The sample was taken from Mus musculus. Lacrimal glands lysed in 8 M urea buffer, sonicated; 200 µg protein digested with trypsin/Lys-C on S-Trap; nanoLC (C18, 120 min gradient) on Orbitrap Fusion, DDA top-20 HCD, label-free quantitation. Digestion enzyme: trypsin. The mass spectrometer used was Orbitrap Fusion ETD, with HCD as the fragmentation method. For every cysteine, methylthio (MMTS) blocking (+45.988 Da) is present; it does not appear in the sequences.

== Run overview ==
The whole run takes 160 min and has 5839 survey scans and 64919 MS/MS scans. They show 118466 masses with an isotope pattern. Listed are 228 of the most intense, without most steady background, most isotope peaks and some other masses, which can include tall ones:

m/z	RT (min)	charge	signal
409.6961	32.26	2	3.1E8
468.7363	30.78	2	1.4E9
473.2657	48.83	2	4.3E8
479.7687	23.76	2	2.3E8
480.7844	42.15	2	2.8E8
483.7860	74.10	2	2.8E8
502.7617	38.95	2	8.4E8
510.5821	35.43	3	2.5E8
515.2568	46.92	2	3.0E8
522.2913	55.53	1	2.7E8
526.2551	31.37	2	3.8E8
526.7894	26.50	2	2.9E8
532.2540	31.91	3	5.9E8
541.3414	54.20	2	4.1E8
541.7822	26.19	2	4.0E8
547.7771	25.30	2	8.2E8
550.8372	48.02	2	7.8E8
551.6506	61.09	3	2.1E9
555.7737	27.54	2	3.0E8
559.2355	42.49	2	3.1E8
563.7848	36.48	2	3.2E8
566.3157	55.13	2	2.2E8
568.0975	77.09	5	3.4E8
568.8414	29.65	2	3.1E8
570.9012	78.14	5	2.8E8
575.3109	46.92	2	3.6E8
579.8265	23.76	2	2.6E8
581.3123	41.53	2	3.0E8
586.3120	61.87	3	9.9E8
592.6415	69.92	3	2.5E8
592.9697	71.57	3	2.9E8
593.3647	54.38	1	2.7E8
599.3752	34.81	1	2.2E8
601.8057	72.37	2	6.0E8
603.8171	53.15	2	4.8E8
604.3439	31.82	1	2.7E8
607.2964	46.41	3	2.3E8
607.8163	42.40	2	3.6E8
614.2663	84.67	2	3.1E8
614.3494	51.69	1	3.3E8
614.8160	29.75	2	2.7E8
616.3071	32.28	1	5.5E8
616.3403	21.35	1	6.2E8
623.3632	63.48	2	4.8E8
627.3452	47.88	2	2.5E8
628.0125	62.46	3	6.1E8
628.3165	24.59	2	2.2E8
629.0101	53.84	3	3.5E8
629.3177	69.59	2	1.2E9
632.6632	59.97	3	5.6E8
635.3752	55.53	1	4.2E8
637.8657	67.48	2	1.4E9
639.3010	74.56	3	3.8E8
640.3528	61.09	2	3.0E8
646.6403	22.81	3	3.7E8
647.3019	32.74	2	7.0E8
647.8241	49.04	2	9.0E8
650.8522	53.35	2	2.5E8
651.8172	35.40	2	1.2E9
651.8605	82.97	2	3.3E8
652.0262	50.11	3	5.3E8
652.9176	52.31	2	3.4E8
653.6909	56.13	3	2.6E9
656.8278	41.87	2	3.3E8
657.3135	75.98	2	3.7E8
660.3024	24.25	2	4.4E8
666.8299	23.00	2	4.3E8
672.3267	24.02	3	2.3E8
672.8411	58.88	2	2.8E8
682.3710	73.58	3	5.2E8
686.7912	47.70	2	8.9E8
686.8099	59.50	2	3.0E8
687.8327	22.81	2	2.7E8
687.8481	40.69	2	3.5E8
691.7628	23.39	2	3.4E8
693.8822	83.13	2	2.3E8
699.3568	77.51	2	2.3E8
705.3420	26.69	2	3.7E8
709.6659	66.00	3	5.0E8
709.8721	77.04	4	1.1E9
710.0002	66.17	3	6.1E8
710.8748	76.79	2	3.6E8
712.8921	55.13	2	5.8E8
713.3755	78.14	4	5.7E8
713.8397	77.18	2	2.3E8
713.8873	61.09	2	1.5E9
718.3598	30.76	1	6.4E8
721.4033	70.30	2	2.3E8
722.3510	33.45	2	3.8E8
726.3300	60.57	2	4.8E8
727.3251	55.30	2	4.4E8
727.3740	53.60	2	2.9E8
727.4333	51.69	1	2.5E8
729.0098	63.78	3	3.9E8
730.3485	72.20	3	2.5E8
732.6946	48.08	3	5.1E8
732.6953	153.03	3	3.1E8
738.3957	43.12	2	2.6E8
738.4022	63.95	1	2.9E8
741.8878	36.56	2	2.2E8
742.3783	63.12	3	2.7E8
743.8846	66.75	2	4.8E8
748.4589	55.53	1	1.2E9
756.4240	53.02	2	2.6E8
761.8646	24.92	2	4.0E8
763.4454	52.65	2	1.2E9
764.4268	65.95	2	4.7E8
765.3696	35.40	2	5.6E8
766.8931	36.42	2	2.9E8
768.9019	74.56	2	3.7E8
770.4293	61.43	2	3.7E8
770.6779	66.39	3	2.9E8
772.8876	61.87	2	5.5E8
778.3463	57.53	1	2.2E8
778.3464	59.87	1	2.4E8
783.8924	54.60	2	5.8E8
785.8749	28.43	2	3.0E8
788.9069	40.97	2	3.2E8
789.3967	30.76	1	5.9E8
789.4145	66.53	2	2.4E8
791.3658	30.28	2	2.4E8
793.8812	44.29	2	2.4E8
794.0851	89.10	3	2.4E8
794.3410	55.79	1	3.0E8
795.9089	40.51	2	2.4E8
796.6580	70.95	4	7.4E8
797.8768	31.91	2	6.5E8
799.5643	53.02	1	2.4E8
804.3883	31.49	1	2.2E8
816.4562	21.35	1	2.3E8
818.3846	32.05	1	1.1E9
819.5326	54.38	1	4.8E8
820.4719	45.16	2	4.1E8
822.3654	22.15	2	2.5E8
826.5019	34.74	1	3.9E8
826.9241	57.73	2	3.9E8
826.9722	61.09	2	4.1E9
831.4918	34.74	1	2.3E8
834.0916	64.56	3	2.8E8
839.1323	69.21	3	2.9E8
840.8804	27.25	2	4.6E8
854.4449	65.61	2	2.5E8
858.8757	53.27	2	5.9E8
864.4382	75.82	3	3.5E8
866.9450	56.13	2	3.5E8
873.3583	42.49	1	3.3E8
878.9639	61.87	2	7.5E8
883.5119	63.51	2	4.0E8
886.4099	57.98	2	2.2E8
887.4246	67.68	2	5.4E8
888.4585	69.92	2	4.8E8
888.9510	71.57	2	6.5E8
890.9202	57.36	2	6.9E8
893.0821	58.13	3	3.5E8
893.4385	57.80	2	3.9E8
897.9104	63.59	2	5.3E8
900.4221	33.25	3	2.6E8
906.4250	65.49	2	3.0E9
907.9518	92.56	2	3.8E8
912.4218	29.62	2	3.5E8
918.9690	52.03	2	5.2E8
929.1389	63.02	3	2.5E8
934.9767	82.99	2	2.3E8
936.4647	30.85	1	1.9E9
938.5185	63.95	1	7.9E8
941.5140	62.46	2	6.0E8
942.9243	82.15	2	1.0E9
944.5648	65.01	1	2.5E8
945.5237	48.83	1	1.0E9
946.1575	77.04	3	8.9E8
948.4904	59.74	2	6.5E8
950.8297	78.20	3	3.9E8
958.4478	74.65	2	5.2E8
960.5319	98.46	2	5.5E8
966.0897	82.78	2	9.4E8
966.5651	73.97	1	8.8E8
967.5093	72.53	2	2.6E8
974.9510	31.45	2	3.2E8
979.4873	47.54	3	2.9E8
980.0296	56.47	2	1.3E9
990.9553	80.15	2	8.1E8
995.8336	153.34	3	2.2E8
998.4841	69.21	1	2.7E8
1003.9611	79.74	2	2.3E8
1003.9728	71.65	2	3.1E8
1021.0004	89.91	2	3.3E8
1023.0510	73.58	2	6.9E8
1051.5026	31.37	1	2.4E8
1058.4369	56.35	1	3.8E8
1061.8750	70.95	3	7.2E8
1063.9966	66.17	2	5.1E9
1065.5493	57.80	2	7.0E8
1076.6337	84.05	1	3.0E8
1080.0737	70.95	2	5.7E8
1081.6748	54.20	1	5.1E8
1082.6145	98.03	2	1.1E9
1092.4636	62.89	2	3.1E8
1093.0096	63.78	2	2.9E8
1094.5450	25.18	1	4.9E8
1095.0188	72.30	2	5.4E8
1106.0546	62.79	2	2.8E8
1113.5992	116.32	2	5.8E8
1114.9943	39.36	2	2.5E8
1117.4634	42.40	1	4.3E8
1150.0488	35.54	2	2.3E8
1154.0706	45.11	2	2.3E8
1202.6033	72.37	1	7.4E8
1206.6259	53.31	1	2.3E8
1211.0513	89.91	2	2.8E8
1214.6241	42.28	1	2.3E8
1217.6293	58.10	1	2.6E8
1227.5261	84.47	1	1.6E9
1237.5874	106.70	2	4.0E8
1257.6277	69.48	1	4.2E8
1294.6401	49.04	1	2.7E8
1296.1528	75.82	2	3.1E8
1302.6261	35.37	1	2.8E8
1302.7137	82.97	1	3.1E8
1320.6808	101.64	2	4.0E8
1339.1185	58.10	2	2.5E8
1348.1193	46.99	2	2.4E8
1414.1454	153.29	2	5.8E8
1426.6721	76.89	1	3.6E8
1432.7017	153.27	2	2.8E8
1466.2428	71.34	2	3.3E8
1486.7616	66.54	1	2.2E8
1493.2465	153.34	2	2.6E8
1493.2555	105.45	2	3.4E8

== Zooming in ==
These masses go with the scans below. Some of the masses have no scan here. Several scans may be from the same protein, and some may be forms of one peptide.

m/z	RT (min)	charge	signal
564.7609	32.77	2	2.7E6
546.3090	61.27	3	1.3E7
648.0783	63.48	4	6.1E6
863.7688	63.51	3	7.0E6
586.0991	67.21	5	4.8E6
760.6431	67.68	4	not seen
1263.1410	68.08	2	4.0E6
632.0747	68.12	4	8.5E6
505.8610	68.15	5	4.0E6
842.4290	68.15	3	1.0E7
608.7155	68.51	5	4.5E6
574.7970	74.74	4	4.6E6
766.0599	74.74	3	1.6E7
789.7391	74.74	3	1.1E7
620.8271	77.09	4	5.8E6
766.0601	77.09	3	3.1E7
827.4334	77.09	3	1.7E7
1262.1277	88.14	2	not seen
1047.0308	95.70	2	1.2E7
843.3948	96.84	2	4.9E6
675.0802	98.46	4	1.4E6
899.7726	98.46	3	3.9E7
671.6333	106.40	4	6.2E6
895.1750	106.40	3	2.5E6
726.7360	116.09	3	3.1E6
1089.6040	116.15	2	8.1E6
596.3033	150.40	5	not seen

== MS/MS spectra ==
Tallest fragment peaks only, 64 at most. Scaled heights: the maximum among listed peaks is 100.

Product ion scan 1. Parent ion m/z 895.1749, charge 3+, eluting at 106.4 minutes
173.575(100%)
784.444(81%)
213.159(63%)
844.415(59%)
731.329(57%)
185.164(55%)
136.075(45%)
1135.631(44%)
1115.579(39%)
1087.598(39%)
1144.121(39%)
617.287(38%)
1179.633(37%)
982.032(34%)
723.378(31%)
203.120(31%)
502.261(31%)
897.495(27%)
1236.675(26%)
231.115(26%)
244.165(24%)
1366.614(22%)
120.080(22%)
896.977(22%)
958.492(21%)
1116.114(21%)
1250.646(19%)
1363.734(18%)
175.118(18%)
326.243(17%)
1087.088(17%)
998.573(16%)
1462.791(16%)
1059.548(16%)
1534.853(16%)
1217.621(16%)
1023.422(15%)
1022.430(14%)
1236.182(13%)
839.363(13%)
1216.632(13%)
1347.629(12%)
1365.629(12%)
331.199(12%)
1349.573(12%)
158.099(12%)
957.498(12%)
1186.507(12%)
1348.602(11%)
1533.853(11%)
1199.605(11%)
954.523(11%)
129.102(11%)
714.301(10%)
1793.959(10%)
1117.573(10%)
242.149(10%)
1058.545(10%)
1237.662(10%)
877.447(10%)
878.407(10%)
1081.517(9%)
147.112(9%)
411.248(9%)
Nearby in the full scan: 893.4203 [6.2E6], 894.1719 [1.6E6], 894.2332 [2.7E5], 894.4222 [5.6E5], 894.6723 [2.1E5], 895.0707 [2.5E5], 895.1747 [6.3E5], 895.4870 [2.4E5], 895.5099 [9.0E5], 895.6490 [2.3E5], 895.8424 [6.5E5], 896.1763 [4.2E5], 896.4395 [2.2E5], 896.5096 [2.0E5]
Annotation: Imm-Y = 136.08 | y1 = 175.12 | a2 = 185.16 | b2 = 213.16 | internal-LAG = 242.15 | b3 = 326.24 | y3 = 411.25 | y6 = 784.44 | y15++ = 896.98 | y17++ = 982.03 | y8 = 998.57 | y19++ = 1087.09 | y19++ 13C = 1087.60 | y9 = 1135.63 | y21++ = 1144.12 | y22++ = 1179.63 | y23++ = 1236.18 | y23++ 13C = 1236.68 | y10 = 1250.65 | y11 = 1363.73 | y12 = 1462.79 | y13 = 1533.85 | y13 13C = 1534.85
Rank 1: LVLAGGPLGIMQAVLDHTIPYLHVR (confident)

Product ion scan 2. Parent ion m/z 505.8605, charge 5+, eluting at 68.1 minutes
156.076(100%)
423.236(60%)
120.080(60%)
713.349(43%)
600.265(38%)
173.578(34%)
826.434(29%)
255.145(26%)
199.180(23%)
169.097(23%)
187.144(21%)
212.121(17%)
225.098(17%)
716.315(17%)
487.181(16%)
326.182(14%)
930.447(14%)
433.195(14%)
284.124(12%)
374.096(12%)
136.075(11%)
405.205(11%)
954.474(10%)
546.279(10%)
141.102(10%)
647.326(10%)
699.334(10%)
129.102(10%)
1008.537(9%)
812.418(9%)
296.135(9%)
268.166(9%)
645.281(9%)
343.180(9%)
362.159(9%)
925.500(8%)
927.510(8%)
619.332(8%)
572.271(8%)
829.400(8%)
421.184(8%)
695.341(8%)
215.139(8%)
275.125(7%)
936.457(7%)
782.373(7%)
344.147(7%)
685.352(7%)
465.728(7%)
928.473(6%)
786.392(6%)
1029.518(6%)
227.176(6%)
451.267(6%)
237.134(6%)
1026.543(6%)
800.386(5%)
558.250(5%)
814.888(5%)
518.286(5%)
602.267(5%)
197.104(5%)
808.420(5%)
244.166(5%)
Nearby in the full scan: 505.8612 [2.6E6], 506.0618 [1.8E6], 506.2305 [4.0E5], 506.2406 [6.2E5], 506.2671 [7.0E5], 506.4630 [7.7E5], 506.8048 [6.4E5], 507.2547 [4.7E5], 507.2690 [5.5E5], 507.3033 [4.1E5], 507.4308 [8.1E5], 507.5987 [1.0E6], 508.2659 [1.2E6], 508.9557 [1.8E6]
Annotation: Imm-F = 120.08 | internal-PA-CO = 141.10 | y1 = 156.08 | internal-PA = 169.10 | internal-TL-CO = 187.14 | internal-SH-CO = 197.10 | a2 = 199.18 | y4++ = 212.12 | internal-TL = 215.14 | internal-SH = 225.10 | b2 = 227.18 | y2-H2O = 237.13 | y2 = 255.15 | internal-PAV = 268.17 | internal-HH = 275.13 | internal-PAD = 284.12 | internal-ASH = 296.14 | y3 = 326.18 | internal-SHH-H2O = 344.15 | internal-SHH = 362.16 | internal-SHC = 374.10 | internal-HPAD = 421.18 | y4 = 423.24 | internal-ASHH = 433.20 | b4 = 451.27 | internal-LSHC = 487.18 | a5 = 572.27 | b5 = 600.27 | a6 = 685.35 | b6-H2O = 695.34 | b6 = 713.35 | b7-H2O = 808.42 | b7 = 826.43 | b8 = 925.50 | y9-H2O = 936.46 | y9 = 954.47 | b9-H2O = 1008.54 | b9 = 1026.54
Rank 1: LLSHCLLVTLASHHPADFTPAVH (confident)

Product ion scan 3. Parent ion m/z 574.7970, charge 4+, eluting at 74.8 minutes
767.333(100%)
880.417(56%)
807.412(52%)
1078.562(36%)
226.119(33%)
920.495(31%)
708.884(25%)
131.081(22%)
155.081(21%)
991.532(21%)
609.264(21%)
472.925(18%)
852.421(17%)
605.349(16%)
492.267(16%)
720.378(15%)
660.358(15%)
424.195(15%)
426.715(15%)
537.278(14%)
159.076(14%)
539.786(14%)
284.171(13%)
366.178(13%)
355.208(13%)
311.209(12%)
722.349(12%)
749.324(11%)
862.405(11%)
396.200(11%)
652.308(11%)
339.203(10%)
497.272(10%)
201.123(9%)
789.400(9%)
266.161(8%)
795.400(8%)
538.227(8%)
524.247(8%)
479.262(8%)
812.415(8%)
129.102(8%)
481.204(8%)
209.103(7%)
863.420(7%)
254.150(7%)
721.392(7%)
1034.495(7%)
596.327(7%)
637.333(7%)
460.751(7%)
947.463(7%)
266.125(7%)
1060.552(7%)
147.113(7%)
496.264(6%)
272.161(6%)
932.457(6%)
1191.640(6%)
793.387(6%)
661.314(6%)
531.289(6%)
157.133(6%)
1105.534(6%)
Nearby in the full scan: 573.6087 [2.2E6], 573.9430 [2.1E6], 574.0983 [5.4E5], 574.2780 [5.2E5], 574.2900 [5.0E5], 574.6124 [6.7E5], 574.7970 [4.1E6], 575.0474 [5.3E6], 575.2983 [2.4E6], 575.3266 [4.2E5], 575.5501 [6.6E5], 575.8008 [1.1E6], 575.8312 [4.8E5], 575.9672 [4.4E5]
Annotation: y1-H2O = 129.10 | a2 = 131.08 | y1 = 147.11 | internal-PG = 155.08 | b2 = 159.08 | internal-LS = 201.12 | internal-HA = 209.10 | internal-PGA = 226.12 | internal-ALS-H2O = 254.15 | internal-AGH = 266.13 | y2-H2O = 266.16 | internal-ALS = 272.16 | y2 = 284.17 | internal-LPGA = 339.20 | y3 = 355.21 | internal-HLD = 366.18 | a5 = 396.20 | b5 = 424.20 | y8++ = 460.75 | y14+++ = 472.93 | internal-HLDD = 481.20 | y4 = 492.27 | y9++ = 496.26 | internal-PGALSA = 497.27 | b6 = 537.28 | y10++ = 539.79 | y11++ = 596.33 | y5 = 605.35 | b7 = 652.31 | y13++ = 660.36 | y14++ = 708.88 | y6 = 720.38 | b8-H2O = 749.32 | b8 = 767.33 | y7-H2O = 789.40 | y7 = 807.41 | a9 = 852.42 | b9-H2O = 862.41 | b9 = 880.42 | y8 = 920.50 | y9 = 991.53 | b11 = 1034.50 | y10-H2O = 1060.55 | y10 = 1078.56 | b12 = 1105.53 | y11 = 1191.64
Rank 1: SAAGHLDDLPGALSALSDLHAHK (confident)

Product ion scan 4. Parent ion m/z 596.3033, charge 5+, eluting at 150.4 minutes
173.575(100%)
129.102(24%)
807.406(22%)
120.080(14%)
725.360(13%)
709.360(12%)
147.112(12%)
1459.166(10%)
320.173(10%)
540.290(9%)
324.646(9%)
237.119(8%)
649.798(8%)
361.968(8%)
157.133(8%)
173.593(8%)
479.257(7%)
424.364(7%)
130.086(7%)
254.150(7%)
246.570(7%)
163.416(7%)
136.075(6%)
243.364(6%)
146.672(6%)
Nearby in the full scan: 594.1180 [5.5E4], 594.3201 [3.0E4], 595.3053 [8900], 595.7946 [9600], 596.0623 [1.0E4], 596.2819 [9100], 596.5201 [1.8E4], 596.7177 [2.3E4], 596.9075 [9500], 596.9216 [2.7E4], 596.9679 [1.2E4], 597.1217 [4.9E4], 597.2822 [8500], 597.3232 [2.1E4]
Annotation: none made
Rank 1: unassigned

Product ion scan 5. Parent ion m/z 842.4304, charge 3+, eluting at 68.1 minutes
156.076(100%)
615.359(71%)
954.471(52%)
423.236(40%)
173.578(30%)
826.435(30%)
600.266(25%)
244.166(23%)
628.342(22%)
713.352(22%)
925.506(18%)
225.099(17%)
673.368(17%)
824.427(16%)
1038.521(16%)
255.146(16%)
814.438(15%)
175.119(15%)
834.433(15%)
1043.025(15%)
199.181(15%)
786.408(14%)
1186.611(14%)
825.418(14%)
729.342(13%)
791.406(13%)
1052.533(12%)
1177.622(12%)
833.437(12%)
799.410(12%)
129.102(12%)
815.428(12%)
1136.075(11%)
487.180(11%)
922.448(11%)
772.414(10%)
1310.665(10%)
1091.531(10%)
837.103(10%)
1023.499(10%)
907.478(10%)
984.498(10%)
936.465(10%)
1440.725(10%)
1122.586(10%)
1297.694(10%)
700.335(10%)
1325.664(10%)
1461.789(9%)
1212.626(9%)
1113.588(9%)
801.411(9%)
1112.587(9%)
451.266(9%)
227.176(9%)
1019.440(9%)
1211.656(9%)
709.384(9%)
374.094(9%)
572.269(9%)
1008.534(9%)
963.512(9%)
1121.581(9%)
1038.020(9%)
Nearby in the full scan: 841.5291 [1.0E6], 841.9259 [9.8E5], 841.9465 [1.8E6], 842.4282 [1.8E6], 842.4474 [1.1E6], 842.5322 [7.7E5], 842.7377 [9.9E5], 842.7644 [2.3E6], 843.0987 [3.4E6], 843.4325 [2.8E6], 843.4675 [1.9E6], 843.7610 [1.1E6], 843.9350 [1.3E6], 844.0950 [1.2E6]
Same neutral mass as scan 2, in a different charge state and at about the same time. The peaks in common include scan 2's b5, b6, b7, b8, y1, y2, y4 and y9.
Annotation: y1 = 156.08 | a2 = 199.18 | internal-SH = 225.10 | b2 = 227.18 | y2 = 255.15 | internal-SHC = 374.09 | y4 = 423.24 | b4 = 451.27 | internal-LSHC = 487.18 | a5 = 572.27 | b5 = 600.27 | b6 = 713.35 | b14++ = 786.41 | b7 = 826.44 | b8-H2O = 907.48 | b8 = 925.51 | y9-H2O = 936.47 | y9 = 954.47 | y18++ = 963.51 | b9-H2O = 1008.53 | y19++ = 1038.02 | y19++ 13C = 1038.52 | b19-H2O++ = 1043.03 | y10 = 1091.53 | b21++ = 1136.08 | b12 = 1297.69
Rank 1: LLSHCLLVTLASHHPADFTPAVH (confident)

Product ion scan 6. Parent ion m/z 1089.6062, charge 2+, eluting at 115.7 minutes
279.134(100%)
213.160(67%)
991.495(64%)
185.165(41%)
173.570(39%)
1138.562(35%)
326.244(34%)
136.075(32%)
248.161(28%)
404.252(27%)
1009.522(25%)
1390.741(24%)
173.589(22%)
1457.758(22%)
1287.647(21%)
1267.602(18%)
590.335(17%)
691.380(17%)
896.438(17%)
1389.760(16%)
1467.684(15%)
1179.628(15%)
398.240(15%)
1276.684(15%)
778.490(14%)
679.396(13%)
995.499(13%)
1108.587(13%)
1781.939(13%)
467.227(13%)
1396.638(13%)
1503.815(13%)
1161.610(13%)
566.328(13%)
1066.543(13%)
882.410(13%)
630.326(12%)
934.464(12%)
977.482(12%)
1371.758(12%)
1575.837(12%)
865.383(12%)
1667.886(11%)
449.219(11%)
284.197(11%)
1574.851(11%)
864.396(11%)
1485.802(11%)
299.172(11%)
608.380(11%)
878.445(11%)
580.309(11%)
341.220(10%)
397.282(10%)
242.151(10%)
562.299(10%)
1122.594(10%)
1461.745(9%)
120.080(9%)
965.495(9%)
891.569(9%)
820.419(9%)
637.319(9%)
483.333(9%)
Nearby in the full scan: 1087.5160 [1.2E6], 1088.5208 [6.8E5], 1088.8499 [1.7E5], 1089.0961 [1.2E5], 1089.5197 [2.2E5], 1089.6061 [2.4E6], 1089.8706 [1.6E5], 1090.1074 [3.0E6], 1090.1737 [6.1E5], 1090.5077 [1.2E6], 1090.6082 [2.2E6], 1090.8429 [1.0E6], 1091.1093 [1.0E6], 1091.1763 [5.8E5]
Against scan 1, this peptide measures about 505.31 Da lighter. Recurring here: scan 1's b2 and b3. Moved by the same mass: that scan's y6 to 279.13 (y2 here), y9 to 630.33 (y5 here).
Annotation: Imm-Y = 136.08 | a2 = 185.17 | b2 = 213.16 | internal-LAG = 242.15 | y2 = 279.13 | internal-VLA = 284.20 | internal-QAV = 299.17 | b3 = 326.24 | internal-VLAG = 341.22 | b4 = 397.28 | internal-LDHT = 467.23 | b7 = 608.38 | y5 = 630.33 | b9 = 778.49 | b10 = 891.57 | y11 = 1287.65 | y13 = 1457.76 | y15 = 1667.89 | y17 = 1781.94
Rank 1: LVLAGGPLGIMQAVLDHTIPY (confident)

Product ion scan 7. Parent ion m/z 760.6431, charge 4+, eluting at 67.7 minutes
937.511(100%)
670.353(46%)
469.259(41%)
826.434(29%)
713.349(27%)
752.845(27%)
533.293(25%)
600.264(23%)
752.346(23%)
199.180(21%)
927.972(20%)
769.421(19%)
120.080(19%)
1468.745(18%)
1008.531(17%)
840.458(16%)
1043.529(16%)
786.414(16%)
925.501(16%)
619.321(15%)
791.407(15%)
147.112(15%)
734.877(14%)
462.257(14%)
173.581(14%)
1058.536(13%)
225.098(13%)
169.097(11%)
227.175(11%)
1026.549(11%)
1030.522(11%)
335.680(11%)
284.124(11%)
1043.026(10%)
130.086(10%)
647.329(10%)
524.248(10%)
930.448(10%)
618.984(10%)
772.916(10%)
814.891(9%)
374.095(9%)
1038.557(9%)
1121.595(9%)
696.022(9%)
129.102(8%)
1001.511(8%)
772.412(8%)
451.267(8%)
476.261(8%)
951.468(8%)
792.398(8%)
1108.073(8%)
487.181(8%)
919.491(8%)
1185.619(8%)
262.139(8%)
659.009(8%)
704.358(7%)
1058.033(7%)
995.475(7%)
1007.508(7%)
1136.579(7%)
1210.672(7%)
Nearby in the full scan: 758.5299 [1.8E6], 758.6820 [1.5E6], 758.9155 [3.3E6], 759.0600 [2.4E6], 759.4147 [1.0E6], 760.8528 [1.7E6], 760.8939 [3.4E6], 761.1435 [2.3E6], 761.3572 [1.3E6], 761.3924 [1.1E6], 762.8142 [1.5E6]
Against scan 5, this peptide measures about 514.27 Da heavier. Shared peaks include scan 5's b2, b4, b5, b6, b7, b8 and b14++. Moved by the same mass: that scan's y1 to 670.35 (y6 here), y2 to 769.42 (y7 here), y4 to 937.51 (y9 here), y9 to 1468.75 (y14 here).
Annotation: Imm-F = 120.08 | y1-H2O = 129.10 | y1-NH3 = 130.09 | y1 = 147.11 | internal-PA = 169.10 | a2 = 199.18 | internal-SH = 225.10 | b2 = 227.18 | y2 = 262.14 | internal-PAD = 284.12 | y6++ = 335.68 | internal-SHC = 374.10 | b4 = 451.27 | y4 = 462.26 | y9++ = 469.26 | internal-PAVHA = 476.26 | internal-LSHC = 487.18 | y5 = 533.29 | b5 = 600.26 | b17+++ = 618.98 | b17+++ 13C = 619.32 | y6 = 670.35 | b6 = 713.35 | y14++ = 734.88 | y7 = 769.42 | b14++ = 786.41 | b7 = 826.43 | y8 = 840.46 | b8 = 925.50 | b17++ = 927.97 | y9 = 937.51 | b18++ = 1001.51 | y19++ = 1007.51 | b9-H2O = 1008.53 | b9 = 1026.55 | y10 = 1038.56 | b19-H2O++ = 1043.03 | b19-H2O++ 13C = 1043.53 | y20++ = 1058.03 | y20++ 13C = 1058.54 | y11 = 1185.62 | b11 = 1210.67 | y14 = 1468.75
Rank 1: LLSHCLLVTLASHHPADFTPAVHASLDK (confident)

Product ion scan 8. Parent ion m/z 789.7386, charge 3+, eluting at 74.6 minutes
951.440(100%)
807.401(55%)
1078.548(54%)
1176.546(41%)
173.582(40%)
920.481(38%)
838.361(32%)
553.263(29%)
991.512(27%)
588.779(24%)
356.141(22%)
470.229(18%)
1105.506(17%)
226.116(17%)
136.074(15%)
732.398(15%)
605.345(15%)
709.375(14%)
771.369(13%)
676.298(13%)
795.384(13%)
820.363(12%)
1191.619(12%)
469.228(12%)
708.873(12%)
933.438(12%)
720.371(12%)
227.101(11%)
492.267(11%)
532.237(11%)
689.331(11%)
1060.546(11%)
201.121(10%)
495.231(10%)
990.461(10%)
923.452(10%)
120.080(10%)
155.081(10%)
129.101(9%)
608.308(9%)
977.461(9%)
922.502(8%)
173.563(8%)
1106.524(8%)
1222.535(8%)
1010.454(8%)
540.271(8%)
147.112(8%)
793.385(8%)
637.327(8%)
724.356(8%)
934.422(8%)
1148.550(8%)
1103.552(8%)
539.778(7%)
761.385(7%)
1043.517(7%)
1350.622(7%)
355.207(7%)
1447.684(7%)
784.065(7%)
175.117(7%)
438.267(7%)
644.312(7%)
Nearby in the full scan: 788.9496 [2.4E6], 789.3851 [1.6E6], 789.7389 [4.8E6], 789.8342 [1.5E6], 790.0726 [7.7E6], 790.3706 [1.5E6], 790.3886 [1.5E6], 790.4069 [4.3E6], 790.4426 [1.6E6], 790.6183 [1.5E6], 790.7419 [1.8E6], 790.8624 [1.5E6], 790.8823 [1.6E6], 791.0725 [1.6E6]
Compared with scan 3, this peptide measures about 71.04 Da heavier. The two peak together, so the shorter may have broken off the longer in the ion source. The peaks in common include scan 3's y6, y7, y8, y9, y10, y10++, y11 and y14++. Moved by the same mass: scan 3's b5 to 495.23 (b6 here), b6 to 608.31 (b7 here), b8 to 838.36 (b9 here), b9 to 951.44 (b10 here), b11 to 1105.51 (b12 here).
Annotation: y1-H2O = 129.10 | y1 = 147.11 | internal-PG = 155.08 | internal-LS = 201.12 | internal-PGA = 226.12 | y3 = 355.21 | y4 = 492.27 | b6 = 495.23 | y10++ = 539.78 | b12++ = 553.26 | b13++ = 588.78 | y5 = 605.35 | b7 = 608.31 | y14++ = 708.87 | y14++ 13C = 709.38 | y6 = 720.37 | b16++ = 724.36 | parent-NH3+++ = 784.07 | y7 = 807.40 | b9-H2O = 820.36 | b9 = 838.36 | y8 = 920.48 | a10 = 923.45 | b10-H2O = 933.44 | b10 = 951.44 | y9 = 991.51 | y10-H2O = 1060.55 | y10 = 1078.55 | b12 = 1105.51 | a13 = 1148.55 | b13 = 1176.55 | y11 = 1191.62 | b16 = 1447.68
Rank 1: ASAAGHLDDLPGALSALSDLHAHK (confident)

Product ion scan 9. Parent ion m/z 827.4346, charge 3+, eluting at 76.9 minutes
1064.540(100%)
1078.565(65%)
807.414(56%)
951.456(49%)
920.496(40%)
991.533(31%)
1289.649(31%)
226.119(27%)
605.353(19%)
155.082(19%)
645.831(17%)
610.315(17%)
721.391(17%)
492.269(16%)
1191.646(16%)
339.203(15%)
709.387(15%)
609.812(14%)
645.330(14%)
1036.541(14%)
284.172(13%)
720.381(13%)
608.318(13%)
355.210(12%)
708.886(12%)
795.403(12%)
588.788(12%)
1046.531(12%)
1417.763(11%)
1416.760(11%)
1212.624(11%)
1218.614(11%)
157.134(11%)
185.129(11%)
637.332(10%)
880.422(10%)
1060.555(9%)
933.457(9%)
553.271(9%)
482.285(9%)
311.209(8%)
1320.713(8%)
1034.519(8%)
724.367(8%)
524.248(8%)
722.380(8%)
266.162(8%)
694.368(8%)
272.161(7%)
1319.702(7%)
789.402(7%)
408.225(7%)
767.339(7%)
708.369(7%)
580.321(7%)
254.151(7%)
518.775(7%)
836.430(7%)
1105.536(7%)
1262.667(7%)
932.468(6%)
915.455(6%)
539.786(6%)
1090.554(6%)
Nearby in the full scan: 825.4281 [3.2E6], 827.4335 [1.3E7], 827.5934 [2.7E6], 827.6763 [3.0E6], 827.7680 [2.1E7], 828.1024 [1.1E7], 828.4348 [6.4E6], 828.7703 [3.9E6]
Against scan 8, the neutral mass is about 113.09 Da heavier. Shared peaks include that scan's y5, y6, y7, y8, y9, y10, y10++ and y14++. Shifted by that mass, divided by the ion's charge: scan 8's b6 to 608.32 (b7 here), b9 to 951.46 (b10 here), b10 to 1064.54 (b11 here), b12 to 1218.61 (b13 here), b12++ to 609.81 (b13++ here).
Annotation: internal-PG = 155.08 | a2 = 157.13 | b2 = 185.13 | internal-PGA = 226.12 | b3-H2O = 254.15 | y2-H2O = 266.16 | b3 = 272.16 | y2 = 284.17 | internal-LPGA = 339.20 | y3 = 355.21 | y4 = 492.27 | y10++ = 539.79 | a7 = 580.32 | y5 = 605.35 | b7 = 608.32 | b13++ = 609.81 | b13++ 13C = 610.32 | b14++ = 645.33 | b14++ 13C = 645.83 | y14++ = 708.89 | y14++ 13C = 709.39 | y6 = 720.38 | y7-H2O = 789.40 | y7 = 807.41 | b9 = 836.43 | y8 = 920.50 | b10 = 951.46 | y9 = 991.53 | a11 = 1036.54 | b11-H2O = 1046.53 | y10-H2O = 1060.56 | b11 = 1064.54 | y10 = 1078.57 | y11 = 1191.65 | b13 = 1218.61 | b14 = 1289.65 | y13 = 1319.70 | y13 13C = 1320.71 | y14 = 1416.76 | y14 13C = 1417.76
Rank 1: LASAAGHLDDLPGALSALSDLHAHK (confident)

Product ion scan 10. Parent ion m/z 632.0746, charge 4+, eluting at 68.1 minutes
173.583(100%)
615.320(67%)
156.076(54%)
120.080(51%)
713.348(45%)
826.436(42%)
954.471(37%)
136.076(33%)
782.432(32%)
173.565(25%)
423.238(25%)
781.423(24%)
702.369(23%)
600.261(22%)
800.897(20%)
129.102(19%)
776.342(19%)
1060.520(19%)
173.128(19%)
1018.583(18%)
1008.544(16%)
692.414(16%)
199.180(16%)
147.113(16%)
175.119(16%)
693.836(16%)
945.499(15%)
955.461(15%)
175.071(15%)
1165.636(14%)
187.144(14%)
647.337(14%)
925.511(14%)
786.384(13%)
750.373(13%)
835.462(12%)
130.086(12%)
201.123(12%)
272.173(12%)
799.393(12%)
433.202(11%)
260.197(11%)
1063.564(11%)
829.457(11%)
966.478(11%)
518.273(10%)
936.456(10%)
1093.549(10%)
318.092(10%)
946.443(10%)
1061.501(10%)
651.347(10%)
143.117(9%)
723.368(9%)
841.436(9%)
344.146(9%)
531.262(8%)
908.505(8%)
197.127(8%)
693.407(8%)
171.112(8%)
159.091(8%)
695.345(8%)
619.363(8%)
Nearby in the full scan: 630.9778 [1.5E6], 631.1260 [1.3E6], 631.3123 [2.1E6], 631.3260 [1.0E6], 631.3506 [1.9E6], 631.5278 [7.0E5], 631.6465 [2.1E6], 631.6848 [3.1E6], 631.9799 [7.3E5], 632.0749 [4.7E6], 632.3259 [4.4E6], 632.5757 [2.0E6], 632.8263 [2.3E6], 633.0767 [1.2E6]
The same neutral mass as scan 5, in a different charge state and at about the same time. The peaks in common include that scan's b5, b6, b7, b8, y1, y4 and y9.
Annotation: Imm-F = 120.08 | y1 = 156.08 | a2 = 199.18 | y4 = 423.24 | b5 = 600.26 | y13++ = 693.84 | b6-H2O = 695.35 | b6 = 713.35 | y14++ = 750.37 | y7 = 786.38 | y15++ = 800.90 | b7 = 826.44 | y16-H2O++ = 841.44 | b8 = 925.51 | y9-H2O = 936.46 | y9 = 954.47 | b9-H2O = 1008.54
Rank 1: LLSHCLLVTLASHHPADFTPAVH (fairly confident)

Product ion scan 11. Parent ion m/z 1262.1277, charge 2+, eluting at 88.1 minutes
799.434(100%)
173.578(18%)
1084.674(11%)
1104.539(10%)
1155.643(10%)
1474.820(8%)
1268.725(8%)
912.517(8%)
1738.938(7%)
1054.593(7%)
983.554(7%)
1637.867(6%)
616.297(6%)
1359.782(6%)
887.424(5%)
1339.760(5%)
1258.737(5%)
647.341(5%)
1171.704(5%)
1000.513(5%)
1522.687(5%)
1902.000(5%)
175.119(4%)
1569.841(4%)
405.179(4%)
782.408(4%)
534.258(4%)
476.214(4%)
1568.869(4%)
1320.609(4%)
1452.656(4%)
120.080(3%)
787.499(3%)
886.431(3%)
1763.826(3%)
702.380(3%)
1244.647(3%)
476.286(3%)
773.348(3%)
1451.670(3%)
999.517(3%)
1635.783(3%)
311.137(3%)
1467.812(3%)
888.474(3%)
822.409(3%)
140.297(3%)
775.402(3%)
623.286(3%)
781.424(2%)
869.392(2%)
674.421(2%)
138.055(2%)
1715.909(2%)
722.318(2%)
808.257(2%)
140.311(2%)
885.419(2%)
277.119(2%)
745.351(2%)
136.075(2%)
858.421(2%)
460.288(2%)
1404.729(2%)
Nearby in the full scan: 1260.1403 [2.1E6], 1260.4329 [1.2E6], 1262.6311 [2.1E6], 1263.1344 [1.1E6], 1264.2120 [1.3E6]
Annotation: Imm-F = 120.08 | internal-EF = 277.12 | b6 = 647.34 | b8-H2O = 799.43 | y8 = 822.41 | b9 = 888.47 | b10-H2O = 983.55 | b11-H2O = 1054.59 | y11 = 1104.54 | y13 = 1320.61 | y14 = 1451.67 | y15 = 1522.69 | y16 = 1635.78 | y18 = 1763.83
Rank 1: LISGEFIGALAMSEPNAGSDVVSMK (fairly confident)
Probably mixed in: VNCSDNEFTQALTAAIPPESLTR (2+), giving y1 = 175.12 | y4 = 476.29 | y6 = 702.38 | b7 = 808.26 | y8 = 912.52 | y11 = 1155.64 | y12 = 1268.73 | y13 = 1339.76 | y14 = 1467.81 | y15 = 1568.87

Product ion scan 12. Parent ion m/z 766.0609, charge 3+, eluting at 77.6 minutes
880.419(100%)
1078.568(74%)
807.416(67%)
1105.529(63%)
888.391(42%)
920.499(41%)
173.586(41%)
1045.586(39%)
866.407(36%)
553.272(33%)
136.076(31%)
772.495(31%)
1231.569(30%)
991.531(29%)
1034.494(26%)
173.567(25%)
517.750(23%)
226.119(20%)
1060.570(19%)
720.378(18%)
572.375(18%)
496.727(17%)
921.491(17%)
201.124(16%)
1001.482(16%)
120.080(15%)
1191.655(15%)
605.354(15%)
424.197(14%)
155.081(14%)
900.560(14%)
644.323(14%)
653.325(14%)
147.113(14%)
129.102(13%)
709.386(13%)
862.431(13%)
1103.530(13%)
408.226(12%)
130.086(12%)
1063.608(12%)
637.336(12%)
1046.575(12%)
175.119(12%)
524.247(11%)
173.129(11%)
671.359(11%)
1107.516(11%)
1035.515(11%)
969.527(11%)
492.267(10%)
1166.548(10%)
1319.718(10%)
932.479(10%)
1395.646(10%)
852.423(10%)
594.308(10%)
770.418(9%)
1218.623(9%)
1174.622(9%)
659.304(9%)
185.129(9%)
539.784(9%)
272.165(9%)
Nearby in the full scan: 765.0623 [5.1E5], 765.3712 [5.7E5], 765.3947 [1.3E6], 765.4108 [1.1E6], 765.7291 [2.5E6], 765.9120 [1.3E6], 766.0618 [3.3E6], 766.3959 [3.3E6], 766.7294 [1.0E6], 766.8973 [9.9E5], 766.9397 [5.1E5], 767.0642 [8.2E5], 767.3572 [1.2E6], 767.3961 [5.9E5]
The same neutral mass as scan 3, in a different charge state, but 3 min later. Shared peaks include scan 3's y5, y6, y7, y8, y9, y10, y10++ and y11.
Annotation: y1-H2O = 129.10 | y1-NH3 = 130.09 | y1 = 147.11 | internal-PG = 155.08 | internal-LS-CO = 173.13 | internal-AL = 185.13 | internal-LS = 201.12 | internal-PGA = 226.12 | b5 = 424.20 | y4 = 492.27 | b11++ = 517.75 | y10++ = 539.78 | b12++ = 553.27 | y5 = 605.35 | b14-H2O++ = 644.32 | b14++ = 653.33 | y6 = 720.38 | y7 = 807.42 | a9 = 852.42 | b9 = 880.42 | y8 = 920.50 | y9 = 991.53 | b11 = 1034.49 | y10-H2O = 1060.57 | y10 = 1078.57 | b12 = 1105.53 | y11-NH3 = 1174.62 | y11 = 1191.66 | b13 = 1218.62 | y13 = 1319.72
Rank 1: SAAGHLDDLPGALSALSDLHAHK (confident)

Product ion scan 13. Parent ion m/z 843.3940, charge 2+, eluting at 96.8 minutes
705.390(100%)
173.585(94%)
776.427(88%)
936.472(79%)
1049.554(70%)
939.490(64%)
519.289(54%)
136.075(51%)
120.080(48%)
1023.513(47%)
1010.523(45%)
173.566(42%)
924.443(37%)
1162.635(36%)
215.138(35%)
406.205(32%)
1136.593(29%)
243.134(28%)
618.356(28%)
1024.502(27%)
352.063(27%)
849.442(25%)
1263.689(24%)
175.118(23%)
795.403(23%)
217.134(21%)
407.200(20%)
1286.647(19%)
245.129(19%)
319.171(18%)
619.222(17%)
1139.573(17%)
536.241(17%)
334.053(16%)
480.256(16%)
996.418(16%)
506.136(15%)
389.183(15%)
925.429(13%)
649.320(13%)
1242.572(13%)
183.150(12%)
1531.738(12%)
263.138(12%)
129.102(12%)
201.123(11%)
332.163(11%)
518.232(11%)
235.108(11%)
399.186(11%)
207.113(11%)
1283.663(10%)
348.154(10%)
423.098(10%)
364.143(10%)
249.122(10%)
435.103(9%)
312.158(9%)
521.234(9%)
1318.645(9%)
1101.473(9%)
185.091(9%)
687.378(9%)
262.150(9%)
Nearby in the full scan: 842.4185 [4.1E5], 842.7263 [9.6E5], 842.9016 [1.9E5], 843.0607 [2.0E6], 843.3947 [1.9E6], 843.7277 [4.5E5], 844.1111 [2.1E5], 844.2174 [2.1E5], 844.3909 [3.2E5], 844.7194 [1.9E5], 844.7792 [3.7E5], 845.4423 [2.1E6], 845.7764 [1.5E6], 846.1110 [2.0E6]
Annotation: y1-H2O = 129.10 | b3-H2O = 334.05 | b3 = 352.06 | y3-H2O = 389.18 | y3 = 407.20 | b4 = 423.10 | b5-H2O = 506.14 | y4-H2O = 518.23 | y4 = 536.24 | b6-H2O = 619.22 | y5 = 649.32 | y7 = 849.44 | y8 = 936.47 | y9 = 1049.55 | y10 = 1162.64 | y11 = 1263.69
Rank 1: CSDATLLSSLLEEMK (confident)

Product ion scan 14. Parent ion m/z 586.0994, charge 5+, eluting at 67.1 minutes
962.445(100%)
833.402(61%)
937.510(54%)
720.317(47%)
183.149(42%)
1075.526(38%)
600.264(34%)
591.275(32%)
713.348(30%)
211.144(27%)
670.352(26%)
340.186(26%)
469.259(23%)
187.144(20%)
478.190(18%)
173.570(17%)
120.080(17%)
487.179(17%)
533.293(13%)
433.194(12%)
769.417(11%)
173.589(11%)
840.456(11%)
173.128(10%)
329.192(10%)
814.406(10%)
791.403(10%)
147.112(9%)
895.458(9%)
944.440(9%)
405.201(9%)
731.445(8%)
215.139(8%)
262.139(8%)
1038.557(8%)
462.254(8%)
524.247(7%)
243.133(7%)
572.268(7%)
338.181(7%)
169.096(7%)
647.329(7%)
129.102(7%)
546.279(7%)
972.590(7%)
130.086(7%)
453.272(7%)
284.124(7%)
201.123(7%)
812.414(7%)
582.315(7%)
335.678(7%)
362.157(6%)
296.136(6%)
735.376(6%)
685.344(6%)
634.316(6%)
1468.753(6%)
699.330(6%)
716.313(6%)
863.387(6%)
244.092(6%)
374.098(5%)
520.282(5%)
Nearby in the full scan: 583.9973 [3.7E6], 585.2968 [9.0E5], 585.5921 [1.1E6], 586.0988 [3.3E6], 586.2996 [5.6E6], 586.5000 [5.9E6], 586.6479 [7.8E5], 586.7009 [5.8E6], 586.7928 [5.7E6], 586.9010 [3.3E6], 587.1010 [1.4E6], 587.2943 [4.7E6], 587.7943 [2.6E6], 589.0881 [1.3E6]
Against scan 7, this peptide measures about 113.08 Da lighter. Shared peaks include that scan's y6, y6++, y7, y8, y9, y9++, y10 and y14. Shifted by that mass: that scan's b4 to 338.18 (b3 here), b5 to 487.18 (b4 here), b6 to 600.26 (b5 here), b7 to 713.35 (b6 here), b8 to 812.41 (b7 here).
Annotation: Imm-F = 120.08 | y1-H2O = 129.10 | y1-NH3 = 130.09 | y1 = 147.11 | a2 = 173.13 | b2 = 201.12 | b4++ = 244.09 | y2 = 262.14 | internal-PAD = 284.12 | internal-ASH = 296.14 | y6++ = 335.68 | b3 = 338.18 | internal-SHH = 362.16 | internal-SHC = 374.10 | internal-ASHH = 433.19 | y4 = 462.25 | y9++ = 469.26 | b4 = 487.18 | y5 = 533.29 | a5 = 572.27 | b5 = 600.26 | y18+++ = 634.32 | y6 = 670.35 | b6 = 713.35 | y7 = 769.42 | b7 = 812.41 | y8 = 840.46 | b8-H2O = 895.46 | y9 = 937.51 | y10 = 1038.56 | y14 = 1468.75
Rank 1: LSHCLLVTLASHHPADFTPAVHASLDK (confident)

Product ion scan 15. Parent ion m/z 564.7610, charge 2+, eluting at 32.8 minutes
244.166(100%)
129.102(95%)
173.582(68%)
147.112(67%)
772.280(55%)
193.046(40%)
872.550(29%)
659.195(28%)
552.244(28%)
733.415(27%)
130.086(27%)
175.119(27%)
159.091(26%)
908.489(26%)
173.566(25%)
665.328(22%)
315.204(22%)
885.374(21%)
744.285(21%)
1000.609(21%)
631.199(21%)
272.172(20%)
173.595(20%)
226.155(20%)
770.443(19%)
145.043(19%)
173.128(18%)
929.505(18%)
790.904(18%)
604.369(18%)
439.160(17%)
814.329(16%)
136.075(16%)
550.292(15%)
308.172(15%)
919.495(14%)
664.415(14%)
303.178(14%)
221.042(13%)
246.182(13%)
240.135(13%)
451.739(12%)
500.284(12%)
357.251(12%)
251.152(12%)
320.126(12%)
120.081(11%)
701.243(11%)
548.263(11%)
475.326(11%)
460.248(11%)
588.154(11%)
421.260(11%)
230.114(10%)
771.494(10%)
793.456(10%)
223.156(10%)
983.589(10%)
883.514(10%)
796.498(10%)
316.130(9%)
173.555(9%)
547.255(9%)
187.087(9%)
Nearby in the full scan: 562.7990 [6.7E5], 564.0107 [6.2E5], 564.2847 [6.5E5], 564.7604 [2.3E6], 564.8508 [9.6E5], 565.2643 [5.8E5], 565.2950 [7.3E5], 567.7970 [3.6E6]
Annotation: y1-H2O = 129.10 | y1-NH3 = 130.09 | y1 = 147.11 | a2 = 193.05 | b2 = 221.04 | y2-H2O = 226.16 | y2 = 244.17 | internal-GHI = 308.17 | y3 = 357.25 | internal-GHII = 421.26 | internal-DEGH = 439.16 | a6 = 631.20 | b6 = 659.20 | y6 = 664.42 | a7 = 744.29 | b7 = 772.28 | y7 = 793.46 | b8 = 885.37 | y8 = 908.49
Rank 1: ACDEGHIIPK (confident)

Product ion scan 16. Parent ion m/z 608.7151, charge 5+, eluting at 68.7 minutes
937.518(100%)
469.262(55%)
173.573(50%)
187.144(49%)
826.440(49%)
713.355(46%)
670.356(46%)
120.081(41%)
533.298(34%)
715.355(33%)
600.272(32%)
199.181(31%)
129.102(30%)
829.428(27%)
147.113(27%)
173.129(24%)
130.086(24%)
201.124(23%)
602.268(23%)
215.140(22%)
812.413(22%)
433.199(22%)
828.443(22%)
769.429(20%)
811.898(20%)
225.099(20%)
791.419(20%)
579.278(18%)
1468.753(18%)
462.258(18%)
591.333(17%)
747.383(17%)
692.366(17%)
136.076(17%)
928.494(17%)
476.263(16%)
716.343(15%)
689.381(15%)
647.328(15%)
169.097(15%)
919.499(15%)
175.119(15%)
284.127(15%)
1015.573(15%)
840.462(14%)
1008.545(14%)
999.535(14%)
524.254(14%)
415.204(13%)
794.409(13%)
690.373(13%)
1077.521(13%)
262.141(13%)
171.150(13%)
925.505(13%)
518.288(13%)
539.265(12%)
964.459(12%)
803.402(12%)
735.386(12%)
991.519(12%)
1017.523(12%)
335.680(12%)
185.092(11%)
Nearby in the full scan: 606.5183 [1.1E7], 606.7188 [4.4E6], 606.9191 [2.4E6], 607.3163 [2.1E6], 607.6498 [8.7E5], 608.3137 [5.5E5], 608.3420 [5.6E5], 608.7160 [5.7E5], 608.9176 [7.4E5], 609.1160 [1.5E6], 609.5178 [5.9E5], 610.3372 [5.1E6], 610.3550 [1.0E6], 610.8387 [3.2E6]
Same neutral mass as scan 7, in a different charge state. Recurring here: that scan's y5, y6, y6++, y7, y8, y9, y9++ and y14.
Annotation: Imm-F = 120.08 | y1-H2O = 129.10 | y1-NH3 = 130.09 | y1 = 147.11 | internal-PA = 169.10 | internal-LS-CO = 173.13 | internal-TL-CO = 187.14 | a2 = 199.18 | internal-LS = 201.12 | internal-TL = 215.14 | internal-SH = 225.10 | y2 = 262.14 | internal-PAD = 284.13 | y6++ = 335.68 | internal-ASHH = 433.20 | y4 = 462.26 | y9++ = 469.26 | internal-PAVHA = 476.26 | y5 = 533.30 | b5 = 600.27 | y6 = 670.36 | b6 = 713.36 | y7 = 769.43 | y15-H2O++ = 794.41 | y15++ = 803.40 | b7 = 826.44 | y8 = 840.46 | y9-H2O = 919.50 | b8 = 925.51 | y9 = 937.52 | b9-H2O = 1008.55 | y14 = 1468.75
Rank 1: LLSHCLLVTLASHHPADFTPAVHASLDK (confident)

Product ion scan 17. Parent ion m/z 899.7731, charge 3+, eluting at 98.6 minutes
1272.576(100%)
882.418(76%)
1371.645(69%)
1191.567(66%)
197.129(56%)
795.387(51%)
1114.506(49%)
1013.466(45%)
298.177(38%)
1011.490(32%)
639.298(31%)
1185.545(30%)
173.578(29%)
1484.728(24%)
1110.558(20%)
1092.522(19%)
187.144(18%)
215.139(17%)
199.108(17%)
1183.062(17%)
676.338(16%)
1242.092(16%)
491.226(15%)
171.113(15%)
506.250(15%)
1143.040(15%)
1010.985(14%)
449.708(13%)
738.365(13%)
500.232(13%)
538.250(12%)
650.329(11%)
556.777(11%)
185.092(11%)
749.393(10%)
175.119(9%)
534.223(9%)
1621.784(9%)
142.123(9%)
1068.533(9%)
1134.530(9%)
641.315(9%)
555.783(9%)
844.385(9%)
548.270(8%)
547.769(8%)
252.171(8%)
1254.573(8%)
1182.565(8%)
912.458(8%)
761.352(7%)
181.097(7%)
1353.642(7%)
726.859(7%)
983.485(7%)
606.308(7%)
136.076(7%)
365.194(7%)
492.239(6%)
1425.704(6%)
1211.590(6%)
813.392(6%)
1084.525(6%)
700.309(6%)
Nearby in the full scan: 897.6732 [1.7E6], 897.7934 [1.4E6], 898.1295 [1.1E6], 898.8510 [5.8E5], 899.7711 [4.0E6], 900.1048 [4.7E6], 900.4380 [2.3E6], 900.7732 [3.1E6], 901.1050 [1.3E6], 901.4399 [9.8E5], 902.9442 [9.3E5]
Annotation: Imm-Y = 136.08 | internal-TP-CO = 171.11 | y1 = 175.12 | internal-TP-H2O = 181.10 | a2 = 187.14 | b2-H2O = 197.13 | internal-TP = 199.11 | b2 = 215.14 | b3-H2O = 298.18 | internal-LNH = 365.19 | internal-PTYGD = 534.22 | y4 = 538.25 | y5 = 639.30 | y6 = 738.37 | y7 = 795.39 | y8 = 882.42 | y19++ = 1010.99 | y19++ 13C = 1011.49 | y9 = 1013.47 | y20++ = 1092.52 | y10 = 1114.51 | y21-NH3++ = 1134.53 | y21++ = 1143.04 | y22-H2O++ = 1182.57 | y22-NH3++ = 1183.06 | y11 = 1185.55 | y22++ = 1191.57 | y23++ = 1242.09 | y12-H2O = 1254.57 | y12 = 1272.58 | y13-H2O = 1353.64 | y13 = 1371.65 | y14 = 1484.73 | y15 = 1621.78
Rank 1: LTTPTYGDLNHLVSATMSGVTTCLR (confident)

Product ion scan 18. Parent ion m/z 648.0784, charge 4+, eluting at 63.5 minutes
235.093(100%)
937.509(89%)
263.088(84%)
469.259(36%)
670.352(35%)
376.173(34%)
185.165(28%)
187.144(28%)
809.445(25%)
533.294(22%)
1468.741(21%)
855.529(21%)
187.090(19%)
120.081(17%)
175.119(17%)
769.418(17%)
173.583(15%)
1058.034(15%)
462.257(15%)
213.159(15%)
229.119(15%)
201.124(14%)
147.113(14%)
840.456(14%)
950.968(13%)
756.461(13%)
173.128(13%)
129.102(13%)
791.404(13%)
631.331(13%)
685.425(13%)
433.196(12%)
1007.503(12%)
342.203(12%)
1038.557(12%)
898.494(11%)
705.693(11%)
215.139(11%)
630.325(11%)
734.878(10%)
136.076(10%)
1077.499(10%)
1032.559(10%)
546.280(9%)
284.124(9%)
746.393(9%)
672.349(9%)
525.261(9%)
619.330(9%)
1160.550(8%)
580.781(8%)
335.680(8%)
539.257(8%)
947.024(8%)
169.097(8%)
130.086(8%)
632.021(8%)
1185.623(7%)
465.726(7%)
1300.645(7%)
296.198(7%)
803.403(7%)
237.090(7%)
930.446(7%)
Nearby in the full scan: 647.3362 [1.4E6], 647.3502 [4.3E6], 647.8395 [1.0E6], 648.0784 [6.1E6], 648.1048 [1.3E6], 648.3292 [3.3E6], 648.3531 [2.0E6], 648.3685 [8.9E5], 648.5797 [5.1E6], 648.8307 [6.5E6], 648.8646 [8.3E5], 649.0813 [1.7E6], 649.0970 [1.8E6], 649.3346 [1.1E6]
Against scan 14, this peptide measures about 337.18 Da lighter. Shared peaks include scan 14's y6, y6++, y7, y8, y9, y9++, y10 and y14. Shifted by that mass: scan 14's b5 to 263.09 (b2 here), b6 to 376.17 (b3 here).
Annotation: Imm-F = 120.08 | y1-H2O = 129.10 | y1-NH3 = 130.09 | y1 = 147.11 | internal-PA = 169.10 | internal-VT-CO = 173.13 | internal-LV-CO = 185.17 | internal-TL-CO = 187.14 | internal-VT = 201.12 | internal-LV = 213.16 | internal-TL = 215.14 | internal-LD = 229.12 | a2 = 235.09 | b2 = 263.09 | internal-PAD = 284.12 | y6++ = 335.68 | b3 = 376.17 | internal-ASHH = 433.20 | y4 = 462.26 | y9++ = 469.26 | y5 = 533.29 | y6 = 670.35 | y20+++ = 705.69 | y14++ = 734.88 | y7 = 769.42 | y15++ = 803.40 | y8 = 840.46 | y9 = 937.51 | y18++ = 950.97 | y19++ = 1007.50 | y10 = 1038.56 | y20++ = 1058.03 | y11 = 1185.62 | y12 = 1300.65 | y14 = 1468.74
Rank 1: CLLVTLASHHPADFTPAVHASLDK (confident)

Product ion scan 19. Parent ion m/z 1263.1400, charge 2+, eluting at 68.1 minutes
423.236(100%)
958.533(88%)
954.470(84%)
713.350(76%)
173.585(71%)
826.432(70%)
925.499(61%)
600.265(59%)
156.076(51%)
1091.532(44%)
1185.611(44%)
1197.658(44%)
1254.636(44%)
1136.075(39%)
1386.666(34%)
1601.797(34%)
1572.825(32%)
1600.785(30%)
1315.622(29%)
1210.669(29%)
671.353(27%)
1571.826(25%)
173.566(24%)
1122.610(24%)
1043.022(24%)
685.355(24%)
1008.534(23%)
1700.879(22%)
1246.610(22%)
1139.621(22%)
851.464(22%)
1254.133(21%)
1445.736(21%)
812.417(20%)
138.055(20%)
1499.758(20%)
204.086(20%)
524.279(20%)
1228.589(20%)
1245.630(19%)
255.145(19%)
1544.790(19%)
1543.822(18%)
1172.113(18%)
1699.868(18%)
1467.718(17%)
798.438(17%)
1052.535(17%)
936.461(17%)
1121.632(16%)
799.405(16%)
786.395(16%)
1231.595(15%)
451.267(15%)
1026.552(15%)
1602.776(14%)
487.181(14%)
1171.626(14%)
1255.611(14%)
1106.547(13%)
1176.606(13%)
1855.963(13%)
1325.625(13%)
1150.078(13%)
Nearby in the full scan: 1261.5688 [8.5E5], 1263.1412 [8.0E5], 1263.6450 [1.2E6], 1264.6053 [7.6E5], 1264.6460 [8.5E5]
The same neutral mass as scan 2, in a different charge state and at about the same time. Shared peaks include scan 2's b6, b7, b8, b9, y1, y2, y4 and y9.
Annotation: y1 = 156.08 | y2 = 255.15 | y4 = 423.24 | b4 = 451.27 | internal-LSHC = 487.18 | y5 = 524.28 | b5 = 600.27 | y6 = 671.35 | a6 = 685.36 | b6 = 713.35 | a7 = 798.44 | b7 = 826.43 | b8 = 925.50 | y9-H2O = 936.46 | y9 = 954.47 | b9-H2O = 1008.53 | b9 = 1026.55 | b19-H2O++ = 1043.02 | y10 = 1091.53 | y20++ = 1106.55 | b10-H2O = 1121.63 | b21++ = 1136.08 | b10 = 1139.62 | b22-H2O++ = 1176.61 | b22++ = 1185.61 | b11 = 1210.67 | y11 = 1228.59 | parent-H2O++ = 1254.13 | parent-NH3++ = 1254.64 | y12 = 1315.62 | y13 = 1386.67 | y14 = 1499.76 | a14 = 1543.82 | b14 = 1571.83 | b14 13C = 1572.83 | y15 = 1600.79 | y15 13C = 1601.80 | y16 = 1699.87 | y16 13C = 1700.88
Rank 1: LLSHCLLVTLASHHPADFTPAVH (confident)

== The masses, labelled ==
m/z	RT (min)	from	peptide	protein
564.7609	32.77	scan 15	ACDEGHIIPK	Ivd
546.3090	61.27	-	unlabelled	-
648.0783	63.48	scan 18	CLLVTLASHHPADFTPAVHASLDK	Hba (or a close relative)
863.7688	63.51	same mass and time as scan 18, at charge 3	CLLVTLASHHPADFTPAVHASLDK	Hba (or a close relative)
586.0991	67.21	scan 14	LSHCLLVTLASHHPADFTPAVHASLDK	Hba (or a close relative)
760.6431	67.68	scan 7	LLSHCLLVTLASHHPADFTPAVHASLDK	Hba (or a close relative)
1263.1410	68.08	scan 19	LLSHCLLVTLASHHPADFTPAVH	Hba (or a close relative)
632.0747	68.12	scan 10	LLSHCLLVTLASHHPADFTPAVH	Hba (or a close relative)
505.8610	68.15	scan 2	LLSHCLLVTLASHHPADFTPAVH	Hba (or a close relative)
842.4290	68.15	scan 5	LLSHCLLVTLASHHPADFTPAVH	Hba (or a close relative)
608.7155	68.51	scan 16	LLSHCLLVTLASHHPADFTPAVHASLDK	Hba (or a close relative)
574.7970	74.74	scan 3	SAAGHLDDLPGALSALSDLHAHK	Hba (or a close relative)
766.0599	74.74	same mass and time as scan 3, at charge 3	SAAGHLDDLPGALSALSDLHAHK	Hba (or a close relative)
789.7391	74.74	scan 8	ASAAGHLDDLPGALSALSDLHAHK	Hba (or a close relative)
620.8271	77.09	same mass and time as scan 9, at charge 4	LASAAGHLDDLPGALSALSDLHAHK	Hba (or a close relative)
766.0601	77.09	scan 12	SAAGHLDDLPGALSALSDLHAHK	Hba (or a close relative)
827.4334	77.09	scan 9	LASAAGHLDDLPGALSALSDLHAHK	Hba (or a close relative)
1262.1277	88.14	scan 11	LISGEFIGALAMSEPNAGSDVVSMK	Ivd
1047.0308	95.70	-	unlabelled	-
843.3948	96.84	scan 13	CSDATLLSSLLEEMK	Ap3d1
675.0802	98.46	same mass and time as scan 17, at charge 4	LTTPTYGDLNHLVSATMSGVTTCLR	Tubb4b (or a close relative)
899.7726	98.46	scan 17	LTTPTYGDLNHLVSATMSGVTTCLR	Tubb4b (or a close relative)
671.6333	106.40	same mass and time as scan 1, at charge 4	LVLAGGPLGIMQAVLDHTIPYLHVR	Ivd
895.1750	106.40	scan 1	LVLAGGPLGIMQAVLDHTIPYLHVR	Ivd
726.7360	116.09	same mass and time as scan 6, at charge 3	LVLAGGPLGIMQAVLDHTIPY	Ivd
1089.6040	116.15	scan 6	LVLAGGPLGIMQAVLDHTIPY	Ivd
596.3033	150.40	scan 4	unlabelled	-

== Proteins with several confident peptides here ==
- Scans 1, 6, 11 and 15: 4 peptides of Isovaleryl-CoA dehydrogenase, mitochondrial (Ivd, Q9JHI5). These scans cover residues 154-178, 286-310 and 347-356 of its 424 residues.
- Scans 2, 3, 5, 7, 8, 9, 10, 12, 14, 16, 18 and 19: 7 peptides of Hemoglobin subunit alpha (Hba, P01942). These scans cover residues 67-91 and 101-128 of its 142 residues.